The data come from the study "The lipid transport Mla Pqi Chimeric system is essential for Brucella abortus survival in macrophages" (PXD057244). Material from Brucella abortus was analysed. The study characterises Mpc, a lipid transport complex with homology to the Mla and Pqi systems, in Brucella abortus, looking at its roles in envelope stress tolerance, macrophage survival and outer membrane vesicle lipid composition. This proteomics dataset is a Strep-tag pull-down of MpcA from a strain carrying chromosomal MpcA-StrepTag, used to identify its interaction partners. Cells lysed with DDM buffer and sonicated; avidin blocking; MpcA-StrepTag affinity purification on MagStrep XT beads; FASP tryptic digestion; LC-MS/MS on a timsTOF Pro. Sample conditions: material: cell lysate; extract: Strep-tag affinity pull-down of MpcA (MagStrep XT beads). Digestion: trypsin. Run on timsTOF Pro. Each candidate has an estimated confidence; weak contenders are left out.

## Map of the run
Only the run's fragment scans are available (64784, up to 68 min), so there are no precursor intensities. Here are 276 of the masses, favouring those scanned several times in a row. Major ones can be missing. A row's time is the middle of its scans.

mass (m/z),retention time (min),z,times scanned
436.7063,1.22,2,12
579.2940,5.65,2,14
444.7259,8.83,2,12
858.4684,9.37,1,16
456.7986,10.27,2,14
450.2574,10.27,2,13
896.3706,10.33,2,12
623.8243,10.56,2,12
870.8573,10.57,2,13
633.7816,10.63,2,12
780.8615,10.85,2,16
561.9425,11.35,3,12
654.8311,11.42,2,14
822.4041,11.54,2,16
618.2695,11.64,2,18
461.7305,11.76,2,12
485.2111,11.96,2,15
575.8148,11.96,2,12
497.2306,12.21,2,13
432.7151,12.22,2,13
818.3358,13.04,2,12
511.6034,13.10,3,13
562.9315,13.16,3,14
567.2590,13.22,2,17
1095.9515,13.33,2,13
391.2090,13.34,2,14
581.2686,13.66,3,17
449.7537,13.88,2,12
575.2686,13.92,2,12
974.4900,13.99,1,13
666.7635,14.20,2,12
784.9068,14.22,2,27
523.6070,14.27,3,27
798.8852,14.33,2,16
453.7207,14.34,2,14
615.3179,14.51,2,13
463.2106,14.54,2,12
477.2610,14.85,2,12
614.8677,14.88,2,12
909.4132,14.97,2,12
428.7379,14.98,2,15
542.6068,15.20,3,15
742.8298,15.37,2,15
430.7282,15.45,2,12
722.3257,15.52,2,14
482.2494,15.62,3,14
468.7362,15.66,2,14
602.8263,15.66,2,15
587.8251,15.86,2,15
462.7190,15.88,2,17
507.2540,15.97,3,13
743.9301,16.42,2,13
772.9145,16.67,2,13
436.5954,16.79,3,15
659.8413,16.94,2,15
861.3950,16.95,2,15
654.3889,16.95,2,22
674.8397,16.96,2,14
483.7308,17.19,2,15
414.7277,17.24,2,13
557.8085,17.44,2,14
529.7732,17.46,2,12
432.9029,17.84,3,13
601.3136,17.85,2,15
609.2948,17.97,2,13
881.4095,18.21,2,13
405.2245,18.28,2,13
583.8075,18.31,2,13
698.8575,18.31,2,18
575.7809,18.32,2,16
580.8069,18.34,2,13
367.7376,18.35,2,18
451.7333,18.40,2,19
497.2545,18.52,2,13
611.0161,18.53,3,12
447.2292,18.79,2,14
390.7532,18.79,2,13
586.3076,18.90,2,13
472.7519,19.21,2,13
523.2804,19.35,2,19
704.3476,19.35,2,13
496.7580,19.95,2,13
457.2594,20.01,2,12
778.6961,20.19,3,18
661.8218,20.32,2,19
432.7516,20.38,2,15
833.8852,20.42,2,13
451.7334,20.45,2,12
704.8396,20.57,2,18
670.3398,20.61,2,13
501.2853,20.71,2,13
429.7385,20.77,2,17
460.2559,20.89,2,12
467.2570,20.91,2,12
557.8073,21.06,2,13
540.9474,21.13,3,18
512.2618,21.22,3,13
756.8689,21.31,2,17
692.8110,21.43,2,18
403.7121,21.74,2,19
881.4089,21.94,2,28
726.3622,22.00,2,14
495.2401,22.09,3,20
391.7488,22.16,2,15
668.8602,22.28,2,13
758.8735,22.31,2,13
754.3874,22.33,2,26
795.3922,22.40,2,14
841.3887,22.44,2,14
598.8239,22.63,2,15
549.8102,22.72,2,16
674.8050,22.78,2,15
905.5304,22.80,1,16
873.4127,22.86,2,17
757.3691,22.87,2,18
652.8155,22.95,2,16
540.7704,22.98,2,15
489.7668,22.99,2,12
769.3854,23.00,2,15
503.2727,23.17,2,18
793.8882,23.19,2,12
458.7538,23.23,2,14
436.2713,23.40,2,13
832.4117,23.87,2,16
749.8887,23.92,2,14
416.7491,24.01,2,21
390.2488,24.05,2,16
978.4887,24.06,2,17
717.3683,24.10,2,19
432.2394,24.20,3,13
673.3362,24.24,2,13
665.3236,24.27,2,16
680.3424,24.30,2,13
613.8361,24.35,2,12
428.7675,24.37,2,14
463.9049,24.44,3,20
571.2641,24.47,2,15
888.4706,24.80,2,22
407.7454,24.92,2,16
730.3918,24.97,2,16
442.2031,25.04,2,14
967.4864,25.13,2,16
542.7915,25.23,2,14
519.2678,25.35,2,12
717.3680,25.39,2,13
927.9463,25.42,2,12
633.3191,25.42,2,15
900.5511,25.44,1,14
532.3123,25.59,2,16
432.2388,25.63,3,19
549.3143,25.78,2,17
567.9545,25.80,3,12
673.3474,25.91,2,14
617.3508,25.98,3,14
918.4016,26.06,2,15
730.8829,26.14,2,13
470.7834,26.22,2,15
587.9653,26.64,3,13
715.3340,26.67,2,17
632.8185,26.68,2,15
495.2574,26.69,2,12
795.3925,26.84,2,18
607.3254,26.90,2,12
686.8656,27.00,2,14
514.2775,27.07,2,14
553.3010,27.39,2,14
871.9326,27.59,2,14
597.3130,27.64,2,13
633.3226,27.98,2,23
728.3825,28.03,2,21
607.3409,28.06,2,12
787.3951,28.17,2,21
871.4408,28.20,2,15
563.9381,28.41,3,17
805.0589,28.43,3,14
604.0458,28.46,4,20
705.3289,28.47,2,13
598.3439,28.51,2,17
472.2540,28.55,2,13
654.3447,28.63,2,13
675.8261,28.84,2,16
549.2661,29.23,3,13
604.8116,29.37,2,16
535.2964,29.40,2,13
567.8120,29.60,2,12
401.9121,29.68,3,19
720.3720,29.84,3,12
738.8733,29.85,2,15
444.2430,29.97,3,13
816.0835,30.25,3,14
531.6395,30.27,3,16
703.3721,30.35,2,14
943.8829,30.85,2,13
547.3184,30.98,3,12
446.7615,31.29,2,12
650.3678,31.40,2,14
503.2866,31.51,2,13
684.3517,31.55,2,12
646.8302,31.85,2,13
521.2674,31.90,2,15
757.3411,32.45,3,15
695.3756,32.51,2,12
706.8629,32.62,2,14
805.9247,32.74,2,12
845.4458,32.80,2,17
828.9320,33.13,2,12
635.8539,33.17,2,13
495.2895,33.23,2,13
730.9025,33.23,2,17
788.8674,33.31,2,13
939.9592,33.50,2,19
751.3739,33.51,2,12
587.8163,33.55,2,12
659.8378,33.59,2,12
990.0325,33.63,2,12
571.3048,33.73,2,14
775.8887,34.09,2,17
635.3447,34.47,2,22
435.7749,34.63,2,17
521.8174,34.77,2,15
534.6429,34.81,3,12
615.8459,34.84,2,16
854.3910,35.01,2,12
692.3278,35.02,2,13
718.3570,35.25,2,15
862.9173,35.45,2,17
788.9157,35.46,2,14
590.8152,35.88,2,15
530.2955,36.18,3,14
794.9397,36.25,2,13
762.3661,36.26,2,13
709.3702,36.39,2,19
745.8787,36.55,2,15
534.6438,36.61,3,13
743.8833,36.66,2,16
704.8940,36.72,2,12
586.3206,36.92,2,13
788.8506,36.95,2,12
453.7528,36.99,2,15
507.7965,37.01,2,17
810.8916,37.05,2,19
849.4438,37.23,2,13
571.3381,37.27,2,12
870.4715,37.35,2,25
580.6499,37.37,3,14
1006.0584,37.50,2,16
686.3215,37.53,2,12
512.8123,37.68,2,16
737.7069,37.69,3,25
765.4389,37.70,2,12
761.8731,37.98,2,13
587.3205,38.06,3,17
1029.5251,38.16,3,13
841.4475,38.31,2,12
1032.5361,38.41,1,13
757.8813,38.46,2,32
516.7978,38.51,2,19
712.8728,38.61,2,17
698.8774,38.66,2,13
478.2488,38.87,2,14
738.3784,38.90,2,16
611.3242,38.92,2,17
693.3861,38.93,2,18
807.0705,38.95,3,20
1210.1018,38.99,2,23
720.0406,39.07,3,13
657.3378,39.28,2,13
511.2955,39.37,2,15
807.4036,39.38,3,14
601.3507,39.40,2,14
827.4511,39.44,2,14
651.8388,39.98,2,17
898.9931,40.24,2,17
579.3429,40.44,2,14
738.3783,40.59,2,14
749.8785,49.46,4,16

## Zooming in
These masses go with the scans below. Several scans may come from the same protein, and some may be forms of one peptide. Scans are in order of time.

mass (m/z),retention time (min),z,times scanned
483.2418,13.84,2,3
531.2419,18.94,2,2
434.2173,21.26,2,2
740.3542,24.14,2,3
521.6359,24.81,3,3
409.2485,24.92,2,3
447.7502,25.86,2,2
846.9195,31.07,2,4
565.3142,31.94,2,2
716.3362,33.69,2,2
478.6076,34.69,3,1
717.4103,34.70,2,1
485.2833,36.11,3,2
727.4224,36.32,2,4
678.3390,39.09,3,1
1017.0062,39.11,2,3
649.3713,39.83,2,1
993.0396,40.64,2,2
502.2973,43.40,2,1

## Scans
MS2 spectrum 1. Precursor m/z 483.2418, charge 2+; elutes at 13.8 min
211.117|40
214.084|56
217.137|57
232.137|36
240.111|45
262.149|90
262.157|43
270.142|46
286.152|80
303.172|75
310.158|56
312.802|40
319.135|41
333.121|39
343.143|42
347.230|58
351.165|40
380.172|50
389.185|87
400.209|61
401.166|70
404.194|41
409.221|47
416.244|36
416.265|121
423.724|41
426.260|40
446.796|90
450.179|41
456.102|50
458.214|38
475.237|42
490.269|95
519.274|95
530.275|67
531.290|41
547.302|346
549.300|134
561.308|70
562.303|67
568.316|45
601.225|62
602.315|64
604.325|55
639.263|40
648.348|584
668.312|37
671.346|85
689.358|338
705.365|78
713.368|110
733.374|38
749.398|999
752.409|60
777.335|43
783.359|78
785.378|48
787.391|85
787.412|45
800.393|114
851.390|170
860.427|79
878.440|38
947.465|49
Suggested sequence: SETTMIQR [99%]
Fragment matches:
211.117|40 <?>
214.084|56 <?>
217.137|57 <?>
232.137|36 <?>
240.111|45 <?>
262.149|90 <?>
262.157|43 <?>
270.142|46 <?>
286.152|80 <y2-NH3>
303.172|75 <?>
310.158|56 <?>
312.802|40 <?>
319.135|41 <?>
333.121|39 <?>
343.143|42 <?>
347.230|58 <?>
351.165|40 <?>
380.172|50 <?>
389.185|87 <?>
400.209|61 <?>
401.166|70 <b4-H2O>
404.194|41 <?>
409.221|47 <?>
416.244|36 <?>
416.265|121 <y3>
423.724|41 <?>
426.260|40 <?>
446.796|90 <?>
450.179|41 <?>
456.102|50 <?>
458.214|38 <?>
475.237|42 <?>
490.269|95 <?>
519.274|95 <?>
530.275|67 <y4-NH3>
531.290|41 <?>
547.302|346 <y4>
549.300|134 <?>
561.308|70 <?>
562.303|67 <?>
568.316|45 <?>
601.225|62 <?>
602.315|64 <?>
604.325|55 <?>
639.263|40 <?>
648.348|584 <y5>
668.312|37 <?>
671.346|85 <?>
689.358|338 <?>
705.365|78 <?>
713.368|110 <?>
733.374|38 <?>
749.398|999 <y6>
752.409|60 <?>
777.335|43 <?>
783.359|78 <?>
785.378|48 <?>
787.391|85 <?>
787.412|45 <?>
800.393|114 <?>
851.390|170 <?>
860.427|79 <y7-H2O>
878.440|38 <y7>
947.465|49 <?>

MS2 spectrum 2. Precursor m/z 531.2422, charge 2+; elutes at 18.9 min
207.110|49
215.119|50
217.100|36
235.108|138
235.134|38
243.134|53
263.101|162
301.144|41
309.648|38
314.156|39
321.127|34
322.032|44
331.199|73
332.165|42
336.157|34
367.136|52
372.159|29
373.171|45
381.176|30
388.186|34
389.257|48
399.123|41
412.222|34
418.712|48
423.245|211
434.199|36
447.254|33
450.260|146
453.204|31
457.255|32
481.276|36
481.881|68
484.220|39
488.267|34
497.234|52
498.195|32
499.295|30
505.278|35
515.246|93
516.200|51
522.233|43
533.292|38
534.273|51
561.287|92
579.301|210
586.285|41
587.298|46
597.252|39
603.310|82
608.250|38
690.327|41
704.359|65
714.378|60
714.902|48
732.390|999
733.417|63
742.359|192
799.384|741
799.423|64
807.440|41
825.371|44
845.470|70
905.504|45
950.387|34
Suggested sequence: DFGYETTTK [99%]
Fragment matches:
207.110|49 <?>
215.119|50 <?>
217.100|36 <?>
235.108|138 <a2>
235.134|38 <?>
243.134|53 <?>
263.101|162 <b2>
301.144|41 <?>
309.648|38 <?>
314.156|39 <?>
321.127|34 <?>
322.032|44 <?>
331.199|73 <y3-H2O>
332.165|42 <?>
336.157|34 <?>
367.136|52 <?>
372.159|29 <?>
373.171|45 <?>
381.176|30 <?>
388.186|34 <?>
389.257|48 <?>
399.123|41 <?>
412.222|34 <?>
418.712|48 <?>
423.245|211 <?>
434.199|36 <?>
447.254|33 <?>
450.260|146 <y4>
453.204|31 <?>
457.255|32 <?>
481.276|36 <?>
481.881|68 <?>
484.220|39 <?>
488.267|34 <?>
497.234|52 <?>
498.195|32 <?>
499.295|30 <?>
505.278|35 <?>
515.246|93 <?>
516.200|51 <?>
522.233|43 <parent-H2O 2+>
533.292|38 <?>
534.273|51 <?>
561.287|92 <y5-H2O>
579.301|210 <y5>
586.285|41 <?>
587.298|46 <?>
597.252|39 <?>
603.310|82 <?>
608.250|38 <?>
690.327|41 <?>
704.359|65 <?>
714.378|60 <?>
714.902|48 <?>
732.390|999 <?>
733.417|63 <?>
742.359|192 <y6>
799.384|741 <y7>
799.423|64 <?>
807.440|41 <?>
825.371|44 <?>
845.470|70 <?>
905.504|45 <?>
950.387|34 <?>

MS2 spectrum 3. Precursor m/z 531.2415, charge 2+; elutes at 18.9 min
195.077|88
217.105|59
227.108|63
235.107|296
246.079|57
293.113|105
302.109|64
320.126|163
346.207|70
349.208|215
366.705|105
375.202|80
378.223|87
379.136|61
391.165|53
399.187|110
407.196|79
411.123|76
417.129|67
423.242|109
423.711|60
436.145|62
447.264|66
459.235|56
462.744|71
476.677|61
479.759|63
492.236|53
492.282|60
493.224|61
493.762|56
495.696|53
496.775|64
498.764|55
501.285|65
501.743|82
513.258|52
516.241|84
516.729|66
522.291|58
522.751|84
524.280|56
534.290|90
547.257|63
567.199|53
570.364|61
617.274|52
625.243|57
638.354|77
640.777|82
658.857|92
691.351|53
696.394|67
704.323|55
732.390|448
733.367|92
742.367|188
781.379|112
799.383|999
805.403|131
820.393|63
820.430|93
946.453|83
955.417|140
Suggested sequence: DFGYETTTK [95%]
Fragment matches:
195.077|88 <?>
217.105|59 <?>
227.108|63 <?>
235.107|296 <a2>
246.079|57 <?>
293.113|105 <?>
302.109|64 <?>
320.126|163 <b3>
346.207|70 <?>
349.208|215 <y3>
366.705|105 <?>
375.202|80 <?>
378.223|87 <?>
379.136|61 <?>
391.165|53 <?>
399.187|110 <?>
407.196|79 <?>
411.123|76 <?>
417.129|67 <?>
423.242|109 <?>
423.711|60 <?>
436.145|62 <?>
447.264|66 <?>
459.235|56 <?>
462.744|71 <?>
476.677|61 <?>
479.759|63 <?>
492.236|53 <?>
492.282|60 <?>
493.224|61 <?>
493.762|56 <?>
495.696|53 <?>
496.775|64 <?>
498.764|55 <?>
501.285|65 <?>
501.743|82 <?>
513.258|52 <?>
516.241|84 <?>
516.729|66 <?>
522.291|58 <?>
522.751|84 <?>
524.280|56 <?>
534.290|90 <?>
547.257|63 <?>
567.199|53 <?>
570.364|61 <?>
617.274|52 <?>
625.243|57 <?>
638.354|77 <?>
640.777|82 <?>
658.857|92 <?>
691.351|53 <?>
696.394|67 <?>
704.323|55 <?>
732.390|448 <?>
733.367|92 <?>
742.367|188 <y6>
781.379|112 <y7-H2O>
799.383|999 <y7>
805.403|131 <?>
820.393|63 <?>
820.430|93 <?>
946.453|83 <y8>
955.417|140 <?>

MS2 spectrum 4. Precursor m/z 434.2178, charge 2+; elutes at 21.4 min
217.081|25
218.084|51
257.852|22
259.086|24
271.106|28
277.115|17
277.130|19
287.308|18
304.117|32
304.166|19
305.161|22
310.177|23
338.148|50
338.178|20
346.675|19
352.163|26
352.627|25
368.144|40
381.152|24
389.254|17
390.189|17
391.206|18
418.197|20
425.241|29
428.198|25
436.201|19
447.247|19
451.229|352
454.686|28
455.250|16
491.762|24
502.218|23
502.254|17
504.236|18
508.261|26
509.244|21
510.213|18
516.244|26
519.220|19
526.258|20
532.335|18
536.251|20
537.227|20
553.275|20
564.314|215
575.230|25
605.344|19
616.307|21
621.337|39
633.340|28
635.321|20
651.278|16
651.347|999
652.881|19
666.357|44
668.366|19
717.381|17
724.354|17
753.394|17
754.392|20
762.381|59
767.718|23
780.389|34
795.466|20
Suggested sequence: SESIFER [90%]
Fragment matches:
217.081|25 <b2>
218.084|51 <?>
257.852|22 <?>
259.086|24 <?>
271.106|28 <?>
277.115|17 <?>
277.130|19 <?>
287.308|18 <?>
304.117|32 <b3>
304.166|19 <y2>
305.161|22 <?>
310.177|23 <?>
338.148|50 <?>
338.178|20 <?>
346.675|19 <?>
352.163|26 <?>
352.627|25 <?>
368.144|40 <?>
381.152|24 <?>
389.254|17 <?>
390.189|17 <?>
391.206|18 <?>
418.197|20 <?>
425.241|29 <?>
428.198|25 <?>
436.201|19 <?>
447.247|19 <?>
451.229|352 <y3>
454.686|28 <?>
455.250|16 <?>
491.762|24 <?>
502.218|23 <?>
502.254|17 <?>
504.236|18 <?>
508.261|26 <?>
509.244|21 <?>
510.213|18 <?>
516.244|26 <?>
519.220|19 <?>
526.258|20 <?>
532.335|18 <?>
536.251|20 <?>
537.227|20 <?>
553.275|20 <?>
564.314|215 <y4>
575.230|25 <?>
605.344|19 <?>
616.307|21 <?>
621.337|39 <?>
633.340|28 <y5-H2O>
635.321|20 <?>
651.278|16 <?>
651.347|999 <y5>
652.881|19 <?>
666.357|44 <?>
668.366|19 <?>
717.381|17 <?>
724.354|17 <?>
753.394|17 <?>
754.392|20 <?>
762.381|59 <y6-H2O>
767.718|23 <?>
780.389|34 <y6>
795.466|20 <?>

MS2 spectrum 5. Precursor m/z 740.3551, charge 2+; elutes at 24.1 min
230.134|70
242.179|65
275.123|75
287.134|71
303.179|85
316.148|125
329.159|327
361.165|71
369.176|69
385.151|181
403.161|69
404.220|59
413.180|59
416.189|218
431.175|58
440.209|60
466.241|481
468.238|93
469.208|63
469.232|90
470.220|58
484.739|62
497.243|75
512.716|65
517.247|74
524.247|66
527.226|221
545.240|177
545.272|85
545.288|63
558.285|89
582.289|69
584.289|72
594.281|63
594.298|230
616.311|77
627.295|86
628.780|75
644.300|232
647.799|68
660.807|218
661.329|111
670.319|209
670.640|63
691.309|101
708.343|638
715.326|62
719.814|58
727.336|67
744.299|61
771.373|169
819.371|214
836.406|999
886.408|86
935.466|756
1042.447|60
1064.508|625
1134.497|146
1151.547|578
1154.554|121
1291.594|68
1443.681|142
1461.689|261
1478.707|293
Suggested sequence: AAWSEVQNQYQR [99%]
Fragment matches:
230.134|70 <?>
242.179|65 <?>
275.123|75 <?>
287.134|71 <?>
303.179|85 <y2>
316.148|125 <internal SEV>
329.159|327 <b3>
361.165|71 <?>
369.176|69 <?>
385.151|181 <internal WSE-H2O>
403.161|69 <internal WSE>
404.220|59 <?>
413.180|59 <?>
416.189|218 <b4>
431.175|58 <?>
440.209|60 <?>
466.241|481 <y3>
468.238|93 <y7 2+>
469.208|63 <?>
469.232|90 <?>
470.220|58 <?>
484.739|62 <?>
497.243|75 <?>
512.716|65 <?>
517.247|74 <?>
524.247|66 <y8-NH3 2+>
527.226|221 <b5-H2O>
545.240|177 <b5>
545.272|85 <?>
545.288|63 <?>
558.285|89 <?>
582.289|69 <?>
584.289|72 <?>
594.281|63 <?>
594.298|230 <y4>
616.311|77 <a6>
627.295|86 <?>
628.780|75 <?>
644.300|232 <b6>
647.799|68 <?>
660.807|218 <y10-NH3 2+>
661.329|111 <?>
670.319|209 <?>
670.640|63 <?>
691.309|101 <y5-NH3>
708.343|638 <y5>
715.326|62 <?>
719.814|58 <?>
727.336|67 <?>
744.299|61 <?>
771.373|169 <?>
819.371|214 <y6-NH3>
836.406|999 <y6>
886.408|86 <b8>
935.466|756 <y7>
1042.447|60 <?>
1064.508|625 <y8>
1134.497|146 <y9-NH3>
1151.547|578 <y9>
1154.554|121 <?>
1291.594|68 <?>
1443.681|142 <?>
1461.689|261 <?>
1478.707|293 <?>

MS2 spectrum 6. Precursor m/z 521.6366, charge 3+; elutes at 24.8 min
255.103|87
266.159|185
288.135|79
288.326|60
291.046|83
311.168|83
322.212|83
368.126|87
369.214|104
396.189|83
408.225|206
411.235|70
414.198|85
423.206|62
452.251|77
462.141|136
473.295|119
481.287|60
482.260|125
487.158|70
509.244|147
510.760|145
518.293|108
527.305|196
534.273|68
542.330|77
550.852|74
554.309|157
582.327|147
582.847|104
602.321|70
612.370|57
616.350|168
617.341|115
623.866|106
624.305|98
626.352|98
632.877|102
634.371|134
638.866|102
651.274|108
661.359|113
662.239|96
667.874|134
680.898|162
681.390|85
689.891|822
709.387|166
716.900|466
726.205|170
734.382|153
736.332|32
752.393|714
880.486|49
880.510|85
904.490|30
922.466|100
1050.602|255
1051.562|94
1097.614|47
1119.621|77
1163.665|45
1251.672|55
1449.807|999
Suggested sequence: IANTLGIKPEELHK [99%]
Fragment matches:
255.103|87 <?>
266.159|185 <y2-H2O>
288.135|79 <?>
288.326|60 <?>
291.046|83 <?>
311.168|83 <?>
322.212|83 <?>
368.126|87 <?>
369.214|104 <?>
396.189|83 <?>
408.225|206 <?>
411.235|70 <?>
414.198|85 <?>
423.206|62 <?>
452.251|77 <?>
462.141|136 <?>
473.295|119 <?>
481.287|60 <?>
482.260|125 <?>
487.158|70 <?>
509.244|147 <?>
510.760|145 <?>
518.293|108 <?>
527.305|196 <?>
534.273|68 <?>
542.330|77 <?>
550.852|74 <?>
554.309|157 <?>
582.327|147 <?>
582.847|104 <?>
602.321|70 <?>
612.370|57 <?>
616.350|168 <?>
617.341|115 <?>
623.866|106 <y11-H2O 2+>
624.305|98 <?>
626.352|98 <?>
632.877|102 <y11 2+>
634.371|134 <?>
638.866|102 <?>
651.274|108 <?>
661.359|113 <?>
662.239|96 <?>
667.874|134 <?>
680.898|162 <?>
681.390|85 <?>
689.891|822 <y12 2+>
709.387|166 <?>
716.900|466 <y13-NH3 2+>
726.205|170 <?>
734.382|153 <y6-H2O>
736.332|32 <?>
752.393|714 <y6>
880.486|49 <y7>
880.510|85 <?>
904.490|30 <?>
922.466|100 <?>
1050.602|255 <y9>
1051.562|94 <?>
1097.614|47 <?>
1119.621|77 <?>
1163.665|45 <y10>
1251.672|55 <?>
1449.807|999 <y13>

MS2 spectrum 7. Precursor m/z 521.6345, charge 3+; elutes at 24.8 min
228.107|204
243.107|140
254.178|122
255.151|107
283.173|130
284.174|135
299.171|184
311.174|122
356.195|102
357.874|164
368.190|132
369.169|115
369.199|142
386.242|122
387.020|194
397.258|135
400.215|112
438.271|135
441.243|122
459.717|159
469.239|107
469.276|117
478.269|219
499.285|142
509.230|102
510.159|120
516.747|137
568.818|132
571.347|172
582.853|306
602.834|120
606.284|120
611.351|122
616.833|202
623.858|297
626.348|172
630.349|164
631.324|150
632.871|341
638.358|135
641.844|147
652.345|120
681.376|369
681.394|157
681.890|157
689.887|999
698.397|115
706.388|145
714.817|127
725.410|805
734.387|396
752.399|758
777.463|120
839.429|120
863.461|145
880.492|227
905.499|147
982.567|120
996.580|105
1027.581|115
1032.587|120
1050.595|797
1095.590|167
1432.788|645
Same precursor as scan 6 and at about the same time. Recurring here: scan 6's y6, y7, y9, y11 2+ and y12 2+.
Suggested sequence: IANTLGIKPEELHK [99%]
Fragment matches:
228.107|204 <?>
243.107|140 <?>
254.178|122 <?>
255.151|107 <?>
283.173|130 <?>
284.174|135 <y2>
299.171|184 <b3>
311.174|122 <?>
356.195|102 <?>
357.874|164 <?>
368.190|132 <y6-NH3 2+>
369.169|115 <?>
369.199|142 <?>
386.242|122 <?>
387.020|194 <?>
397.258|135 <y3>
400.215|112 <b4>
438.271|135 <?>
441.243|122 <?>
459.717|159 <?>
469.239|107 <?>
469.276|117 <?>
478.269|219 <?>
499.285|142 <?>
509.230|102 <?>
510.159|120 <?>
516.747|137 <?>
568.818|132 <?>
571.347|172 <?>
582.853|306 <?>
602.834|120 <?>
606.284|120 <?>
611.351|122 <?>
616.833|202 <?>
623.858|297 <y11-H2O 2+>
626.348|172 <?>
630.349|164 <?>
631.324|150 <?>
632.871|341 <y11 2+>
638.358|135 <?>
641.844|147 <?>
652.345|120 <?>
681.376|369 <y12-NH3 2+>
681.394|157 <?>
681.890|157 <?>
689.887|999 <y12 2+>
698.397|115 <?>
706.388|145 <?>
714.817|127 <?>
725.410|805 <y13 2+>
734.387|396 <y6-H2O>
752.399|758 <y6>
777.463|120 <?>
839.429|120 <?>
863.461|145 <y7-NH3>
880.492|227 <y7>
905.499|147 <?>
982.567|120 <?>
996.580|105 <?>
1027.581|115 <?>
1032.587|120 <y9-H2O>
1050.595|797 <y9>
1095.590|167 <?>
1432.788|645 <y13-NH3>

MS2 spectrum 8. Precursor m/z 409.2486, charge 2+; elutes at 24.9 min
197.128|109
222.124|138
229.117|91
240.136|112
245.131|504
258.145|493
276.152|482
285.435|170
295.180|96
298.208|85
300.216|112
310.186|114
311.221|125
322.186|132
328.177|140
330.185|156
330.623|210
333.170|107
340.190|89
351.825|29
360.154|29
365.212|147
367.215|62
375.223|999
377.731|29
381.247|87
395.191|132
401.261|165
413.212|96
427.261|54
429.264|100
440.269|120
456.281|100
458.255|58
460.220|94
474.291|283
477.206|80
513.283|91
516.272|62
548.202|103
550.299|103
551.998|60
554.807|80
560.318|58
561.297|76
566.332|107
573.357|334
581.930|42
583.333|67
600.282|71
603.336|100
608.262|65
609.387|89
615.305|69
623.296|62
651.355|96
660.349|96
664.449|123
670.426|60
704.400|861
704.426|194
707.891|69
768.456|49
Suggested sequence: LMVVVEK [99%]
Fragment matches:
197.128|109 <?>
222.124|138 <?>
229.117|91 <internal VE>
240.136|112 <?>
245.131|504 <b2>
258.145|493 <y2-H2O>
276.152|482 <y2>
285.435|170 <?>
295.180|96 <?>
298.208|85 <?>
300.216|112 <?>
310.186|114 <?>
311.221|125 <?>
322.186|132 <?>
328.177|140 <?>
330.185|156 <internal MVV>
330.623|210 <?>
333.170|107 <?>
340.190|89 <?>
351.825|29 <?>
360.154|29 <?>
365.212|147 <?>
367.215|62 <?>
375.223|999 <y3>
377.731|29 <?>
381.247|87 <?>
395.191|132 <?>
401.261|165 <?>
413.212|96 <?>
427.261|54 <?>
429.264|100 <?>
440.269|120 <?>
456.281|100 <y4-H2O>
458.255|58 <?>
460.220|94 <?>
474.291|283 <y4>
477.206|80 <?>
513.283|91 <?>
516.272|62 <?>
548.202|103 <?>
550.299|103 <?>
551.998|60 <?>
554.807|80 <?>
560.318|58 <?>
561.297|76 <?>
566.332|107 <?>
573.357|334 <y5>
581.930|42 <?>
583.333|67 <?>
600.282|71 <?>
603.336|100 <?>
608.262|65 <?>
609.387|89 <?>
615.305|69 <?>
623.296|62 <?>
651.355|96 <?>
660.349|96 <?>
664.449|123 <?>
670.426|60 <?>
704.400|861 <y6>
704.426|194 <?>
707.891|69 <?>
768.456|49 <?>

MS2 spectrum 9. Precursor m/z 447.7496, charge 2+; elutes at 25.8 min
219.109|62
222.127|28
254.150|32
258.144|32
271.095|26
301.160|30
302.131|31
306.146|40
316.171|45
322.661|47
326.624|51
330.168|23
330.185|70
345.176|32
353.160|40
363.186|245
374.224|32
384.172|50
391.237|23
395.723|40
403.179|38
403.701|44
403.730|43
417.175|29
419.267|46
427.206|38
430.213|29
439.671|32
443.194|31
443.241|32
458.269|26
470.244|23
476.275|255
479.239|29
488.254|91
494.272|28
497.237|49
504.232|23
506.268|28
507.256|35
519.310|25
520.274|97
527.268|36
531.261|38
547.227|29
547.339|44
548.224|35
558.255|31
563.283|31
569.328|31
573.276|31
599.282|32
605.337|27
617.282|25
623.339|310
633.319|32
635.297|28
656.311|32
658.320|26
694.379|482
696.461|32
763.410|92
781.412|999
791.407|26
Suggested sequence: ISAFLSEK [99%]
Fragment matches:
219.109|62 <?>
222.127|28 <?>
254.150|32 <b3-H2O>
258.144|32 <y2-H2O>
271.095|26 <?>
301.160|30 <?>
302.131|31 <?>
306.146|40 <internal SAF>
316.171|45 <?>
322.661|47 <?>
326.624|51 <?>
330.168|23 <internal LSE>
330.185|70 <?>
345.176|32 <y3-H2O>
353.160|40 <?>
363.186|245 <y3>
374.224|32 <?>
384.172|50 <?>
391.237|23 <?>
395.723|40 <?>
403.179|38 <?>
403.701|44 <?>
403.730|43 <?>
417.175|29 <?>
419.267|46 <?>
427.206|38 <?>
430.213|29 <?>
439.671|32 <?>
443.194|31 <?>
443.241|32 <?>
458.269|26 <y4-H2O>
470.244|23 <?>
476.275|255 <y4>
479.239|29 <?>
488.254|91 <?>
494.272|28 <?>
497.237|49 <?>
504.232|23 <?>
506.268|28 <?>
507.256|35 <?>
519.310|25 <?>
520.274|97 <?>
527.268|36 <?>
531.261|38 <?>
547.227|29 <?>
547.339|44 <?>
548.224|35 <?>
558.255|31 <?>
563.283|31 <?>
569.328|31 <?>
573.276|31 <?>
599.282|32 <?>
605.337|27 <y5-H2O>
617.282|25 <?>
623.339|310 <y5>
633.319|32 <?>
635.297|28 <?>
656.311|32 <?>
658.320|26 <?>
694.379|482 <y6>
696.461|32 <?>
763.410|92 <y7-H2O>
781.412|999 <y7>
791.407|26 <?>

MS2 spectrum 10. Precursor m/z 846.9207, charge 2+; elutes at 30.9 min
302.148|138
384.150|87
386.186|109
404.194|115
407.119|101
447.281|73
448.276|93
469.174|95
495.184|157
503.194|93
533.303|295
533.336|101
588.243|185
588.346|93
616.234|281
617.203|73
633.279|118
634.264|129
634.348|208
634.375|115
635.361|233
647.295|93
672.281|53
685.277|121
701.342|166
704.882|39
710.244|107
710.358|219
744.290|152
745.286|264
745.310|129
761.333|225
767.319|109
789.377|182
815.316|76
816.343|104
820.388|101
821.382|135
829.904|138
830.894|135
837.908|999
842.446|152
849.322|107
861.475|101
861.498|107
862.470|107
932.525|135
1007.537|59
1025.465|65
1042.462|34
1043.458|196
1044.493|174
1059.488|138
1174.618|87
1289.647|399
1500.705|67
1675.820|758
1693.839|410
Suggested sequence: QFQDNQANLTSALSR [90%]
Fragment matches:
302.148|138 <?>
384.150|87 <?>
386.186|109 <b3-H2O>
404.194|115 <b3>
407.119|101 <?>
447.281|73 <?>
448.276|93 <?>
469.174|95 <?>
495.184|157 <?>
503.194|93 <?>
533.303|295 <y5>
533.336|101 <?>
588.243|185 <?>
588.346|93 <?>
616.234|281 <b5-NH3>
617.203|73 <?>
633.279|118 <?>
634.264|129 <?>
634.348|208 <y6>
634.375|115 <?>
635.361|233 <?>
647.295|93 <?>
672.281|53 <?>
685.277|121 <?>
701.342|166 <?>
704.882|39 <?>
710.244|107 <?>
710.358|219 <?>
744.290|152 <b6-NH3>
745.286|264 <?>
745.310|129 <?>
761.333|225 <b6>
767.319|109 <?>
789.377|182 <?>
815.316|76 <b7-NH3>
816.343|104 <?>
820.388|101 <?>
821.382|135 <?>
829.904|138 <?>
830.894|135 <?>
837.908|999 <parent-H2O 2+>
842.446|152 <?>
849.322|107 <?>
861.475|101 <y8>
861.498|107 <?>
862.470|107 <?>
932.525|135 <y9>
1007.537|59 <?>
1025.465|65 <?>
1042.462|34 <b9-NH3>
1043.458|196 <?>
1044.493|174 <?>
1059.488|138 <b9>
1174.618|87 <y11>
1289.647|399 <y12>
1500.705|67 <b14-H2O>
1675.820|758 <?>
1693.839|410 <?>

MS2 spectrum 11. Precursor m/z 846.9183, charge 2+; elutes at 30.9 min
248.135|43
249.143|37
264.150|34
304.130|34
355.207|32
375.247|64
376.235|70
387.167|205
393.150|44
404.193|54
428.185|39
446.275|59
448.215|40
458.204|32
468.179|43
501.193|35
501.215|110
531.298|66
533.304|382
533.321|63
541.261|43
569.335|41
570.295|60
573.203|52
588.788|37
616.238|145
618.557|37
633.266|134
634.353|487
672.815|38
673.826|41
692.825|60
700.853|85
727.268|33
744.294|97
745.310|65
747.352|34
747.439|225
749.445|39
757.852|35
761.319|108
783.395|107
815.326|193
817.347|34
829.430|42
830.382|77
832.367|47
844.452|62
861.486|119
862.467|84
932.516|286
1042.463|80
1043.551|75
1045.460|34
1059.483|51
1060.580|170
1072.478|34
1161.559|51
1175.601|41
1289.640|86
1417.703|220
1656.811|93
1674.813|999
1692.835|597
Same precursor as scan 10 and at about the same time. Recurring here: scan 10's b3, b6, b9, y5, y6, y8, y9 and y12.
Suggested sequence: QFQDNQANLTSALSR [95%]
Fragment matches:
248.135|43 <a2>
249.143|37 <?>
264.150|34 <?>
304.130|34 <?>
355.207|32 <?>
375.247|64 <?>
376.235|70 <?>
387.167|205 <b3-NH3>
393.150|44 <?>
404.193|54 <b3>
428.185|39 <?>
446.275|59 <y4>
448.215|40 <?>
458.204|32 <?>
468.179|43 <?>
501.193|35 <?>
501.215|110 <b4-H2O>
531.298|66 <?>
533.304|382 <y5>
533.321|63 <?>
541.261|43 <?>
569.335|41 <?>
570.295|60 <?>
573.203|52 <?>
588.788|37 <?>
616.238|145 <b5-NH3>
618.557|37 <?>
633.266|134 <b5>
634.353|487 <y6>
672.815|38 <?>
673.826|41 <?>
692.825|60 <?>
700.853|85 <y13-NH3 2+>
727.268|33 <?>
744.294|97 <b6-NH3>
745.310|65 <?>
747.352|34 <?>
747.439|225 <y7>
749.445|39 <?>
757.852|35 <?>
761.319|108 <b6>
783.395|107 <?>
815.326|193 <b7-NH3>
817.347|34 <?>
829.430|42 <?>
830.382|77 <?>
832.367|47 <b7>
844.452|62 <y8-NH3>
861.486|119 <y8>
862.467|84 <?>
932.516|286 <y9>
1042.463|80 <b9-NH3>
1043.551|75 <y10-NH3>
1045.460|34 <?>
1059.483|51 <b9>
1060.580|170 <y10>
1072.478|34 <?>
1161.559|51 <?>
1175.601|41 <?>
1289.640|86 <y12>
1417.703|220 <y13>
1656.811|93 <?>
1674.813|999 <?>
1692.835|597 <parent>

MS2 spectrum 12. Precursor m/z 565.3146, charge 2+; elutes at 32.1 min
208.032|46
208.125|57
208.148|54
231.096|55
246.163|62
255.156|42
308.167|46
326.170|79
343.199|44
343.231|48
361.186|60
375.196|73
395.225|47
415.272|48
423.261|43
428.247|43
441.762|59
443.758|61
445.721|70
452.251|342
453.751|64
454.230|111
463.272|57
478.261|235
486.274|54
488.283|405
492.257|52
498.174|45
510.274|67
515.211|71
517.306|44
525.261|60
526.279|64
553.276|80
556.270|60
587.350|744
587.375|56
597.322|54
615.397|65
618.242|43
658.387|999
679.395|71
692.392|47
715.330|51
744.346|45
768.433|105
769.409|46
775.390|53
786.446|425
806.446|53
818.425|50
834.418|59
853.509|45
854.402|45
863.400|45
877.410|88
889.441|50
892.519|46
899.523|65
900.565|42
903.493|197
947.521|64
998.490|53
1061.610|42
Suggested sequence: ETLQAVIEAR [99%]
Fragment matches:
208.032|46 <?>
208.125|57 <?>
208.148|54 <?>
231.096|55 <b2>
246.163|62 <?>
255.156|42 <?>
308.167|46 <?>
326.170|79 <b3-H2O>
343.199|44 <internal TLQ>
343.231|48 <?>
361.186|60 <?>
375.196|73 <y3>
395.225|47 <?>
415.272|48 <?>
423.261|43 <?>
428.247|43 <?>
441.762|59 <y8-NH3 2+>
443.758|61 <?>
445.721|70 <?>
452.251|342 <?>
453.751|64 <?>
454.230|111 <b4-H2O>
463.272|57 <?>
478.261|235 <?>
486.274|54 <?>
488.283|405 <y4>
492.257|52 <?>
498.174|45 <?>
510.274|67 <?>
515.211|71 <?>
517.306|44 <?>
525.261|60 <b5-H2O>
526.279|64 <?>
553.276|80 <?>
556.270|60 <?>
587.350|744 <y5>
587.375|56 <?>
597.322|54 <?>
615.397|65 <?>
618.242|43 <?>
658.387|999 <y6>
679.395|71 <?>
692.392|47 <?>
715.330|51 <?>
744.346|45 <?>
768.433|105 <y7-H2O>
769.409|46 <y7-NH3>
775.390|53 <?>
786.446|425 <y7>
806.446|53 <?>
818.425|50 <?>
834.418|59 <?>
853.509|45 <?>
854.402|45 <?>
863.400|45 <?>
877.410|88 <?>
889.441|50 <?>
892.519|46 <?>
899.523|65 <y8>
900.565|42 <?>
903.493|197 <?>
947.521|64 <?>
998.490|53 <?>
1061.610|42 <?>

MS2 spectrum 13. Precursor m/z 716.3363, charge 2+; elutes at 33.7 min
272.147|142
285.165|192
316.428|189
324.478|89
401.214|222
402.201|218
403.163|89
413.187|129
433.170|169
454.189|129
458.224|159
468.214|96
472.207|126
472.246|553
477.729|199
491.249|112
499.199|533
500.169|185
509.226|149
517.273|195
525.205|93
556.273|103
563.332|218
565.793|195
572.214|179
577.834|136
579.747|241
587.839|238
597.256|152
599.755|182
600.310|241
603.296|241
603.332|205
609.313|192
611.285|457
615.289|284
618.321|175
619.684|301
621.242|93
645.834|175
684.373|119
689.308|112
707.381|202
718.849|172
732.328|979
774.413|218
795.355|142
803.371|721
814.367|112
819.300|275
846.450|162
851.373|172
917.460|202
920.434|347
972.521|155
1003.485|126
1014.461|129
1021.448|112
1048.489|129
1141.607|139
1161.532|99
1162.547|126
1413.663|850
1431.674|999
Suggested sequence: QAANMLAEMAPER [99%]
Fragment matches:
272.147|142 <?>
285.165|192 <?>
316.428|189 <?>
324.478|89 <?>
401.214|222 <y3>
402.201|218 <?>
403.163|89 <internal AEMA>
413.187|129 <?>
433.170|169 <?>
454.189|129 <?>
458.224|159 <?>
468.214|96 <?>
472.207|126 <?>
472.246|553 <y4>
477.729|199 <?>
491.249|112 <?>
499.199|533 <b5-NH3>
500.169|185 <?>
509.226|149 <?>
517.273|195 <?>
525.205|93 <?>
556.273|103 <?>
563.332|218 <?>
565.793|195 <?>
572.214|179 <?>
577.834|136 <?>
579.747|241 <?>
587.839|238 <?>
597.256|152 <?>
599.755|182 <?>
600.310|241 <?>
603.296|241 <y5>
603.332|205 <?>
609.313|192 <?>
611.285|457 <b6-H2O>
615.289|284 <?>
618.321|175 <?>
619.684|301 <?>
621.242|93 <?>
645.834|175 <?>
684.373|119 <?>
689.308|112 <?>
707.381|202 <?>
718.849|172 <?>
732.328|979 <y6>
774.413|218 <?>
795.355|142 <?>
803.371|721 <y7>
814.367|112 <?>
819.300|275 <?>
846.450|162 <?>
851.373|172 <?>
917.460|202 <?>
920.434|347 <?>
972.521|155 <?>
1003.485|126 <?>
1014.461|129 <?>
1021.448|112 <?>
1048.489|129 <?>
1141.607|139 <?>
1161.532|99 <y10>
1162.547|126 <?>
1413.663|850 <?>
1431.674|999 <parent>

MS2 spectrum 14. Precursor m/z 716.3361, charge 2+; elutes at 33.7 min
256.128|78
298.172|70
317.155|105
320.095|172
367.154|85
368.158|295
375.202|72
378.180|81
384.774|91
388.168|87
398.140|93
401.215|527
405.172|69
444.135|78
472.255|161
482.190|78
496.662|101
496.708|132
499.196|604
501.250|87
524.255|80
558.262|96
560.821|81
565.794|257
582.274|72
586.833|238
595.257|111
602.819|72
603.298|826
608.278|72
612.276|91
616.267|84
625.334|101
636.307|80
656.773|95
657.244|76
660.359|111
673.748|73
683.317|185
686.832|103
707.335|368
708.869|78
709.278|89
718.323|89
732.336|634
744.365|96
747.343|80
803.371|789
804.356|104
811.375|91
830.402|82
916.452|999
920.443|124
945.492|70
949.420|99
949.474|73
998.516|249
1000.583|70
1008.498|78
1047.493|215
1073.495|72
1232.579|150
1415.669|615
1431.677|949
Same precursor as scan 13 and at about the same time. Recurring here: scan 13's y3, y4, y5, y6 and y7.
Suggested sequence: QAANMLAEMAPER [99%]
Fragment matches:
256.128|78 <?>
298.172|70 <?>
317.155|105 <?>
320.095|172 <?>
367.154|85 <?>
368.158|295 <b4-NH3>
375.202|72 <?>
378.180|81 <?>
384.774|91 <?>
388.168|87 <internal AANM>
398.140|93 <?>
401.215|527 <y3>
405.172|69 <?>
444.135|78 <?>
472.255|161 <y4>
482.190|78 <?>
496.662|101 <?>
496.708|132 <?>
499.196|604 <b5-NH3>
501.250|87 <?>
524.255|80 <y9 2+>
558.262|96 <?>
560.821|81 <?>
565.794|257 <?>
582.274|72 <?>
586.833|238 <?>
595.257|111 <?>
602.819|72 <?>
603.298|826 <y5>
608.278|72 <y11-NH3 2+>
612.276|91 <b6-NH3>
616.267|84 <?>
625.334|101 <?>
636.307|80 <?>
656.773|95 <?>
657.244|76 <?>
660.359|111 <?>
673.748|73 <?>
683.317|185 <b7-NH3>
686.832|103 <?>
707.335|368 <parent-H2O 2+>
708.869|78 <?>
709.278|89 <?>
718.323|89 <?>
732.336|634 <y6>
744.365|96 <?>
747.343|80 <?>
803.371|789 <y7>
804.356|104 <?>
811.375|91 <b8-H2O>
830.402|82 <?>
916.452|999 <y8>
920.443|124 <?>
945.492|70 <?>
949.420|99 <?>
949.474|73 <?>
998.516|249 <?>
1000.583|70 <?>
1008.498|78 <?>
1047.493|215 <y9>
1073.495|72 <?>
1232.579|150 <y11>
1415.669|615 <?>
1431.677|949 <parent>

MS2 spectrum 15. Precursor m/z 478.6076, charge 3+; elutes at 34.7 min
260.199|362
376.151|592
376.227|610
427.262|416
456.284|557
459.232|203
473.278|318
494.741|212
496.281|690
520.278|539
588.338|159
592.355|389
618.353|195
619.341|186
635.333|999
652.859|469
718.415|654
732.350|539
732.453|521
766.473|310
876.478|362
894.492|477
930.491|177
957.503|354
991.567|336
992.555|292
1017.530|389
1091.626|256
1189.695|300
Suggested sequence: LMVVVEKYPDLK [90%]
Fragment matches:
260.199|362 <y2>
376.151|592 <?>
376.227|610 <?>
427.262|416 <?>
456.284|557 <?>
459.232|203 <?>
473.278|318 <?>
494.741|212 <?>
496.281|690 <y8 2+>
520.278|539 <?>
588.338|159 <?>
592.355|389 <?>
618.353|195 <?>
619.341|186 <?>
635.333|999 <y5>
652.859|469 <?>
718.415|654 <?>
732.350|539 <?>
732.453|521 <?>
766.473|310 <?>
876.478|362 <?>
894.492|477 <?>
930.491|177 <?>
957.503|354 <?>
991.567|336 <?>
992.555|292 <?>
1017.530|389 <?>
1091.626|256 <?>
1189.695|300 <y10>

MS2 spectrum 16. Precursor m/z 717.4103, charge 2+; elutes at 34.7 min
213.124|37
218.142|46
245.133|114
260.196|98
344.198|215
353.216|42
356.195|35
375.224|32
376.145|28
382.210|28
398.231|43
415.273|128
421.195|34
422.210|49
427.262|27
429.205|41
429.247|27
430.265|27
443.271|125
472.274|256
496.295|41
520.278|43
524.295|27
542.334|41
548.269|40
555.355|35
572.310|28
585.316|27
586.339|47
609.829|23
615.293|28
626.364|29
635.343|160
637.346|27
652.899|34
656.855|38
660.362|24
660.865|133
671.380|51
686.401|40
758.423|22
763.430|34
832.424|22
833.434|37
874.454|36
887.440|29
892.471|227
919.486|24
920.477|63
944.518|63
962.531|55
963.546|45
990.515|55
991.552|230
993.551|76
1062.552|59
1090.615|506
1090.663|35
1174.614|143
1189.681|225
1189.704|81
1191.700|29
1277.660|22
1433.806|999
The same neutral mass as scan 15, in a different charge state and at about the same time. Shared peaks include that scan's y2, y5 and y10.
Suggested sequence: LMVVVEKYPDLK [99%]
Fragment matches:
213.124|37 <?>
218.142|46 <?>
245.133|114 <b2>
260.196|98 <y2>
344.198|215 <b3>
353.216|42 <?>
356.195|35 <?>
375.224|32 <y3>
376.145|28 <?>
382.210|28 <?>
398.231|43 <?>
415.273|128 <a4>
421.195|34 <?>
422.210|49 <?>
427.262|27 <?>
429.205|41 <?>
429.247|27 <?>
430.265|27 <?>
443.271|125 <b4>
472.274|256 <y4>
496.295|41 <?>
520.278|43 <internal VEKY>
524.295|27 <?>
542.334|41 <b5>
548.269|40 <?>
555.355|35 <?>
572.310|28 <?>
585.316|27 <?>
586.339|47 <y10-H2O 2+>
609.829|23 <?>
615.293|28 <?>
626.364|29 <?>
635.343|160 <y5>
637.346|27 <?>
652.899|34 <?>
656.855|38 <?>
660.362|24 <?>
660.865|133 <y11 2+>
671.380|51 <b6>
686.401|40 <?>
758.423|22 <?>
763.430|34 <y6>
832.424|22 <?>
833.434|37 <?>
874.454|36 <y7-H2O>
887.440|29 <?>
892.471|227 <y7>
919.486|24 <?>
920.477|63 <?>
944.518|63 <b8-H2O>
962.531|55 <b8>
963.546|45 <?>
990.515|55 <?>
991.552|230 <y8>
993.551|76 <?>
1062.552|59 <?>
1090.615|506 <y9>
1090.663|35 <?>
1174.614|143 <b10>
1189.681|225 <y10>
1189.704|81 <?>
1191.700|29 <?>
1277.660|22 <?>
1433.806|999 <parent>

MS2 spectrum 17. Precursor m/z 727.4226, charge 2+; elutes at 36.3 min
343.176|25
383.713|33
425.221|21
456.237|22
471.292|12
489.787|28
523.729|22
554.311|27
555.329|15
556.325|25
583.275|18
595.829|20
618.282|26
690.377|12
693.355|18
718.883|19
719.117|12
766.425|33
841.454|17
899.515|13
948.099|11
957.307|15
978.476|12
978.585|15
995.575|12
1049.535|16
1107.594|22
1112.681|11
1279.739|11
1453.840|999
Suggested sequence: RADLVPNLVETVK [90%]
Fragment matches:
343.176|25 <b3>
383.713|33 <b7 2+>
425.221|21 <?>
456.237|22 <?>
471.292|12 <?>
489.787|28 <b9 2+>
523.729|22 <?>
554.311|27 <b10 2+>
555.329|15 <b5>
556.325|25 <?>
583.275|18 <?>
595.829|20 <b11-H2O 2+>
618.282|26 <?>
690.377|12 <?>
693.355|18 <?>
718.883|19 <?>
719.117|12 <?>
766.425|33 <b7>
841.454|17 <?>
899.515|13 <y8>
948.099|11 <?>
957.307|15 <?>
978.476|12 <?>
978.585|15 <b9>
995.575|12 <?>
1049.535|16 <?>
1107.594|22 <b10>
1112.681|11 <?>
1279.739|11 <y12-H2O>
1453.840|999 <parent>

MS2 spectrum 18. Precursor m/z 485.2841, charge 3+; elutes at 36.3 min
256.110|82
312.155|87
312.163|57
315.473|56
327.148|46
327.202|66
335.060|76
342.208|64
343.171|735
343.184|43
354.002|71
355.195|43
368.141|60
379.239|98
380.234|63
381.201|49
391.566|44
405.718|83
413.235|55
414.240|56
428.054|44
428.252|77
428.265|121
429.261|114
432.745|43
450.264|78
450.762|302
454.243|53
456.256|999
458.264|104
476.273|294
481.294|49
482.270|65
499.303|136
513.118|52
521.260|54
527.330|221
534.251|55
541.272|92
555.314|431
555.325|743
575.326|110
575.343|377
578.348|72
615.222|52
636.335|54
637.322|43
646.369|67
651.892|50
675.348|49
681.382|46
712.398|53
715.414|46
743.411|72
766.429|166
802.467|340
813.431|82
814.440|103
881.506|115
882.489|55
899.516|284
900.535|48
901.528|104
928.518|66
The same neutral mass as scan 17, at another charge and at about the same time. Recurring here: that scan's b3, b5, b7 and y8.
Suggested sequence: RADLVPNLVETVK [99%]
Fragment matches:
256.110|82 <?>
312.155|87 <?>
312.163|57 <?>
315.473|56 <?>
327.148|46 <?>
327.202|66 <internal NLV>
335.060|76 <?>
342.208|64 <?>
343.171|735 <b3>
343.184|43 <?>
354.002|71 <?>
355.195|43 <?>
368.141|60 <?>
379.239|98 <?>
380.234|63 <?>
381.201|49 <?>
391.566|44 <?>
405.718|83 <?>
413.235|55 <?>
414.240|56 <?>
428.054|44 <?>
428.252|77 <?>
428.265|121 <a4>
429.261|114 <?>
432.745|43 <?>
450.264|78 <y8 2+>
450.762|302 <?>
454.243|53 <?>
456.256|999 <b4>
458.264|104 <y4-H2O>
476.273|294 <y4>
481.294|49 <?>
482.270|65 <?>
499.303|136 <?>
513.118|52 <?>
521.260|54 <?>
527.330|221 <a5>
534.251|55 <?>
541.272|92 <?>
555.314|431 <?>
555.325|743 <b5>
575.326|110 <?>
575.343|377 <y5>
578.348|72 <?>
615.222|52 <?>
636.335|54 <?>
637.322|43 <?>
646.369|67 <?>
651.892|50 <?>
675.348|49 <?>
681.382|46 <?>
712.398|53 <?>
715.414|46 <?>
743.411|72 <?>
766.429|166 <b7>
802.467|340 <y7>
813.431|82 <?>
814.440|103 <?>
881.506|115 <y8-H2O>
882.489|55 <y8-NH3>
899.516|284 <y8>
900.535|48 <?>
901.528|104 <?>
928.518|66 <?>

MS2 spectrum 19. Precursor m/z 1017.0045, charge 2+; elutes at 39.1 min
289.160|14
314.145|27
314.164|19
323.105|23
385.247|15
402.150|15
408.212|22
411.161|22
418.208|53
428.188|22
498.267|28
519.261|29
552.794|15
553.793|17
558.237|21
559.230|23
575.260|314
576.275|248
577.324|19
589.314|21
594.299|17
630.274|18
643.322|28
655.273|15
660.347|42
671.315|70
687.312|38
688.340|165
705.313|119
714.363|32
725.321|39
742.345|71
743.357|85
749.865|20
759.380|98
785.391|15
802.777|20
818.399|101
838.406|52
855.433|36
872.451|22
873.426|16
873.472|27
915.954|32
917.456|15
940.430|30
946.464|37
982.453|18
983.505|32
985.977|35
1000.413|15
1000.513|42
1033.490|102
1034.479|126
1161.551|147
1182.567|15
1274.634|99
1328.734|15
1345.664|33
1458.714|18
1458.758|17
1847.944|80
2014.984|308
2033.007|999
Suggested sequence: ANQNFLALQSQLEGTENR [99%]
Fragment matches:
289.160|14 <y2>
314.145|27 <b3>
314.164|19 <?>
323.105|23 <?>
385.247|15 <?>
402.150|15 <?>
408.212|22 <?>
411.161|22 <b4-NH3>
418.208|53 <y3>
428.188|22 <b4>
498.267|28 <?>
519.261|29 <y4>
552.794|15 <?>
553.793|17 <?>
558.237|21 <b5-NH3>
559.230|23 <?>
575.260|314 <b5>
576.275|248 <y5>
577.324|19 <?>
589.314|21 <?>
594.299|17 <?>
630.274|18 <?>
643.322|28 <?>
655.273|15 <?>
660.347|42 <a6>
671.315|70 <b6-NH3>
687.312|38 <y6-H2O>
688.340|165 <b6>
705.313|119 <y6>
714.363|32 <?>
725.321|39 <?>
742.345|71 <b7-NH3>
743.357|85 <?>
749.865|20 <?>
759.380|98 <b7>
785.391|15 <?>
802.777|20 <?>
818.399|101 <y7>
838.406|52 <?>
855.433|36 <b8-NH3>
872.451|22 <b8>
873.426|16 <?>
873.472|27 <?>
915.954|32 <y16-NH3 2+>
917.456|15 <?>
940.430|30 <?>
946.464|37 <y8>
982.453|18 <?>
983.505|32 <b9-NH3>
985.977|35 <?>
1000.413|15 <?>
1000.513|42 <b9>
1033.490|102 <y9>
1034.479|126 <?>
1161.551|147 <y10>
1182.567|15 <?>
1274.634|99 <y11>
1328.734|15 <?>
1345.664|33 <y12>
1458.714|18 <?>
1458.758|17 <y13>
1847.944|80 <y16>
2014.984|308 <?>
2033.007|999 <parent>

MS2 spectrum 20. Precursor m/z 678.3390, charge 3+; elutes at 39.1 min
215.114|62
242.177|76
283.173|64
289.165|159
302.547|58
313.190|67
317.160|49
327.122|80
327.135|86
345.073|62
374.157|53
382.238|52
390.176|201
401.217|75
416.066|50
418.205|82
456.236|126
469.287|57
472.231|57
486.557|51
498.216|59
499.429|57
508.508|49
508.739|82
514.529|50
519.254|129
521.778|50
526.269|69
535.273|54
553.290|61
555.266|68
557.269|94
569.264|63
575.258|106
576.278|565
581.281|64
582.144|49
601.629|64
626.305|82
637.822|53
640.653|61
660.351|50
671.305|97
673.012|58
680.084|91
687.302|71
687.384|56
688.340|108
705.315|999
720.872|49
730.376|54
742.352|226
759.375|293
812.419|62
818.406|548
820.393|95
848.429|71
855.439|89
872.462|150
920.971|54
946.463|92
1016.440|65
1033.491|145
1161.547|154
Same neutral mass as scan 19, in a different charge state and at about the same time. Shared peaks include scan 19's y3, y4, y5, y6, y7, y8, y9 and y10.
Suggested sequence: ANQNFLALQSQLEGTENR [99%]
Fragment matches:
215.114|62 <?>
242.177|76 <?>
283.173|64 <?>
289.165|159 <y2>
302.547|58 <?>
313.190|67 <internal ALQ>
317.160|49 <?>
327.122|80 <?>
327.135|86 <?>
345.073|62 <?>
374.157|53 <?>
382.238|52 <?>
390.176|201 <internal QNF>
401.217|75 <?>
416.066|50 <?>
418.205|82 <y3>
456.236|126 <?>
469.287|57 <?>
472.231|57 <?>
486.557|51 <?>
498.216|59 <?>
499.429|57 <?>
508.508|49 <?>
508.739|82 <y9-NH3 2+>
514.529|50 <?>
519.254|129 <y4>
521.778|50 <?>
526.269|69 <?>
535.273|54 <?>
553.290|61 <?>
555.266|68 <?>
557.269|94 <?>
569.264|63 <?>
575.258|106 <b5>
576.278|565 <y5>
581.281|64 <y10 2+>
582.144|49 <?>
601.629|64 <?>
626.305|82 <?>
637.822|53 <y11 2+>
640.653|61 <?>
660.351|50 <a6>
671.305|97 <b6-NH3>
673.012|58 <?>
680.084|91 <?>
687.302|71 <y6-H2O>
687.384|56 <?>
688.340|108 <b6>
705.315|999 <y6>
720.872|49 <y13-H2O 2+>
730.376|54 <?>
742.352|226 <b7-NH3>
759.375|293 <b7>
812.419|62 <?>
818.406|548 <y7>
820.393|95 <?>
848.429|71 <?>
855.439|89 <b8-NH3>
872.462|150 <b8>
920.971|54 <?>
946.463|92 <y8>
1016.440|65 <?>
1033.491|145 <y9>
1161.547|154 <y10>

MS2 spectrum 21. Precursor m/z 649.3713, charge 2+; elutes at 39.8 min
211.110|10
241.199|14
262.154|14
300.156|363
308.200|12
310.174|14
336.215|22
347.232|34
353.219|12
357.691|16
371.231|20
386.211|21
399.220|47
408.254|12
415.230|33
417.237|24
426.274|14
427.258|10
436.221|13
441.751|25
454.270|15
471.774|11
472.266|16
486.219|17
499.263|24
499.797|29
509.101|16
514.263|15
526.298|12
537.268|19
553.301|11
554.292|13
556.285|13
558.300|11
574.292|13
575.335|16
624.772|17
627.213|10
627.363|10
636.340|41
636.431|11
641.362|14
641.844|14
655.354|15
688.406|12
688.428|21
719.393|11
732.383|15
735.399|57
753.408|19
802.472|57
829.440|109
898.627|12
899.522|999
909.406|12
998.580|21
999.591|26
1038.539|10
Compared with scan 18, this peptide measures about 156.10 Da lighter. The peaks in common include scan 18's y5, y7 and y8. Shifted by that mass: that scan's b4 to 300.156 (b3 here), b5 to 399.220 (b4 here).
Suggested sequence: ADLVPNLVETVK [99%]
Fragment matches:
211.110|10 <?>
241.199|14 <?>
262.154|14 <?>
300.156|363 <b3>
308.200|12 <?>
310.174|14 <?>
336.215|22 <?>
347.232|34 <y3>
353.219|12 <?>
357.691|16 <?>
371.231|20 <a4>
386.211|21 <?>
399.220|47 <b4>
408.254|12 <?>
415.230|33 <?>
417.237|24 <?>
426.274|14 <?>
427.258|10 <?>
436.221|13 <?>
441.751|25 <y8-NH3 2+>
454.270|15 <?>
471.774|11 <?>
472.266|16 <?>
486.219|17 <?>
499.263|24 <?>
499.797|29 <y9 2+>
509.101|16 <?>
514.263|15 <?>
526.298|12 <?>
537.268|19 <?>
553.301|11 <internal PNLVE>
554.292|13 <?>
556.285|13 <?>
558.300|11 <?>
574.292|13 <?>
575.335|16 <y5>
624.772|17 <?>
627.213|10 <?>
627.363|10 <?>
636.340|41 <?>
636.431|11 <?>
641.362|14 <?>
641.844|14 <?>
655.354|15 <?>
688.406|12 <?>
688.428|21 <y6>
719.393|11 <?>
732.383|15 <?>
735.399|57 <?>
753.408|19 <?>
802.472|57 <y7>
829.440|109 <?>
898.627|12 <?>
899.522|999 <y8>
909.406|12 <?>
998.580|21 <y9>
999.591|26 <?>
1038.539|10 <?>

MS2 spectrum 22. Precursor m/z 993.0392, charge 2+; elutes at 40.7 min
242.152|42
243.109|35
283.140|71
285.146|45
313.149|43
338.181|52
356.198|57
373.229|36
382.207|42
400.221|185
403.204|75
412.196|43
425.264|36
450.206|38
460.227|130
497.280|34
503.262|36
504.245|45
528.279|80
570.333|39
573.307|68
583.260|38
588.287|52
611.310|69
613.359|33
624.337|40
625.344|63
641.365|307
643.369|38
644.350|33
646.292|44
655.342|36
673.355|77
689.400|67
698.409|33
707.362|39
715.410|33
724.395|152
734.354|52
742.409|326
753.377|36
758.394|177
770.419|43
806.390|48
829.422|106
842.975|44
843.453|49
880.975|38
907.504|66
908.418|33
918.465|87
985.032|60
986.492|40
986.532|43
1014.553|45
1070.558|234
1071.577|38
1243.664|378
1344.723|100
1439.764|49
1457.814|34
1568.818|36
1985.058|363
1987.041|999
Suggested sequence: ATQVQITPETLNNPALFK [90%]
Fragment matches:
242.152|42 <?>
243.109|35 <?>
283.140|71 <b3-H2O>
285.146|45 <?>
313.149|43 <?>
338.181|52 <?>
356.198|57 <?>
373.229|36 <?>
382.207|42 <b4-H2O>
400.221|185 <b4>
403.204|75 <?>
412.196|43 <?>
425.264|36 <?>
450.206|38 <?>
460.227|130 <?>
497.280|34 <?>
503.262|36 <?>
504.245|45 <?>
528.279|80 <b5>
570.333|39 <?>
573.307|68 <?>
583.260|38 <?>
588.287|52 <?>
611.310|69 <?>
613.359|33 <?>
624.337|40 <b6-NH3>
625.344|63 <?>
641.365|307 <b6>
643.369|38 <?>
644.350|33 <?>
646.292|44 <?>
655.342|36 <?>
673.355|77 <?>
689.400|67 <y6>
698.409|33 <?>
707.362|39 <?>
715.410|33 <?>
724.395|152 <b7-H2O>
734.354|52 <?>
742.409|326 <b7>
753.377|36 <?>
758.394|177 <?>
770.419|43 <?>
806.390|48 <?>
829.422|106 <?>
842.975|44 <y15 2+>
843.453|49 <?>
880.975|38 <?>
907.504|66 <?>
908.418|33 <?>
918.465|87 <?>
985.032|60 <?>
986.492|40 <?>
986.532|43 <?>
1014.553|45 <?>
1070.558|234 <?>
1071.577|38 <?>
1243.664|378 <y11>
1344.723|100 <y12>
1439.764|49 <?>
1457.814|34 <y13>
1568.818|36 <?>
1985.058|363 <?>
1987.041|999 <?>

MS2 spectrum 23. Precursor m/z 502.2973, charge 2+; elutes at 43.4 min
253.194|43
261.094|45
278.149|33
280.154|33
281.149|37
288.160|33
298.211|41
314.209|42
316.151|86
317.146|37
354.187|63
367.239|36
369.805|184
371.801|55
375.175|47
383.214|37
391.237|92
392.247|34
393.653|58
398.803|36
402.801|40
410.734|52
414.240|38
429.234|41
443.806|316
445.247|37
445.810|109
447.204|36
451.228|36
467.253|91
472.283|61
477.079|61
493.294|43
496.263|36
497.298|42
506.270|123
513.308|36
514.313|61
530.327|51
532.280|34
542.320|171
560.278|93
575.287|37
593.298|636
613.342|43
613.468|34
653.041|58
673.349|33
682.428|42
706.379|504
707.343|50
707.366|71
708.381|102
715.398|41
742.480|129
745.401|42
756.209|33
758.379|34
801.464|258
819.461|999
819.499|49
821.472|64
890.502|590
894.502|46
Suggested sequence: LALLSDLMK [99%]
Fragment matches:
253.194|43 <?>
261.094|45 <?>
278.149|33 <y2>
280.154|33 <?>
281.149|37 <?>
288.160|33 <?>
298.211|41 <b3>
314.209|42 <internal LLS>
316.151|86 <internal LSD>
317.146|37 <?>
354.187|63 <?>
367.239|36 <?>
369.805|184 <?>
371.801|55 <?>
375.175|47 <?>
383.214|37 <?>
391.237|92 <y3>
392.247|34 <?>
393.653|58 <?>
398.803|36 <?>
402.801|40 <?>
410.734|52 <?>
414.240|38 <?>
429.234|41 <internal LLSD>
443.806|316 <?>
445.247|37 <?>
445.810|109 <?>
447.204|36 <?>
451.228|36 <?>
467.253|91 <?>
472.283|61 <?>
477.079|61 <?>
493.294|43 <parent-H2O 2+>
496.263|36 <?>
497.298|42 <?>
506.270|123 <y4>
513.308|36 <?>
514.313|61 <?>
530.327|51 <?>
532.280|34 <?>
542.320|171 <?>
560.278|93 <?>
575.287|37 <y5-H2O>
593.298|636 <y5>
613.342|43 <?>
613.468|34 <?>
653.041|58 <?>
673.349|33 <?>
682.428|42 <?>
706.379|504 <y6>
707.343|50 <?>
707.366|71 <?>
708.381|102 <?>
715.398|41 <?>
742.480|129 <?>
745.401|42 <?>
756.209|33 <?>
758.379|34 <?>
801.464|258 <y7-H2O>
819.461|999 <y7>
819.499|49 <?>
821.472|64 <?>
890.502|590 <y8>
894.502|46 <?>

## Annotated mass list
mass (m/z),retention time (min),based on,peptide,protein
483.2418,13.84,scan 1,SETTMIQR,Co-chaperone DjlA N-terminal domain-containing protein (Q57CJ6)
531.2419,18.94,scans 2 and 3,DFGYETTTK,Co-chaperone DjlA N-terminal domain-containing protein (Q57CJ6)
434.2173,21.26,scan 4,SESIFER,Co-chaperone DjlA N-terminal domain-containing protein (Q57CJ6)
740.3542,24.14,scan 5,AAWSEVQNQYQR,lemA
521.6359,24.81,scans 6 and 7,IANTLGIKPEELHK,Co-chaperone DjlA N-terminal domain-containing protein (Q57CJ6)
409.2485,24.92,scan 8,LMVVVEK,lemA
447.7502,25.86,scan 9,ISAFLSEK,Co-chaperone DjlA N-terminal domain-containing protein (Q57CJ6)
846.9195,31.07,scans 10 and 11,QFQDNQANLTSALSR,lemA
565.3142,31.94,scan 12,ETLQAVIEAR,lemA
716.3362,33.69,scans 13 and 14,QAANMLAEMAPER,Co-chaperone DjlA N-terminal domain-containing protein (Q57CJ6)
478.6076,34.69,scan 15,LMVVVEKYPDLK,lemA
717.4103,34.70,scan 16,LMVVVEKYPDLK,lemA
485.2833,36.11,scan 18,RADLVPNLVETVK,lemA
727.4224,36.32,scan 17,RADLVPNLVETVK,lemA
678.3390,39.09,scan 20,ANQNFLALQSQLEGTENR,lemA
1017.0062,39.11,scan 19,ANQNFLALQSQLEGTENR,lemA
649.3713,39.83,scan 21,ADLVPNLVETVK,lemA
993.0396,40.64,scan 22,ATQVQITPETLNNPALFK,lemA
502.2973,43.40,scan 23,LALLSDLMK,Co-chaperone DjlA N-terminal domain-containing protein (Q57CJ6)

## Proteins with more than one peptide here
- Scans 1, 2, 3, 4, 6, 7, 9, 13, 14 and 23: 7 peptides of Co-chaperone DjlA N-terminal domain-containing protein (BruAb1_1303, Q57CJ6). These scans cover residues 2-16, 77-98, 100-108 and 119-140 of its 148 residues.
- Scans 5, 8, 10, 11, 12, 15, 16, 17, 18, 19, 20, 21 and 22: 9 peptides of LemA hypothetical (lemA, Q57B67). These scans cover residues 45-69, 77-86 and 89-151 of its 207 residues.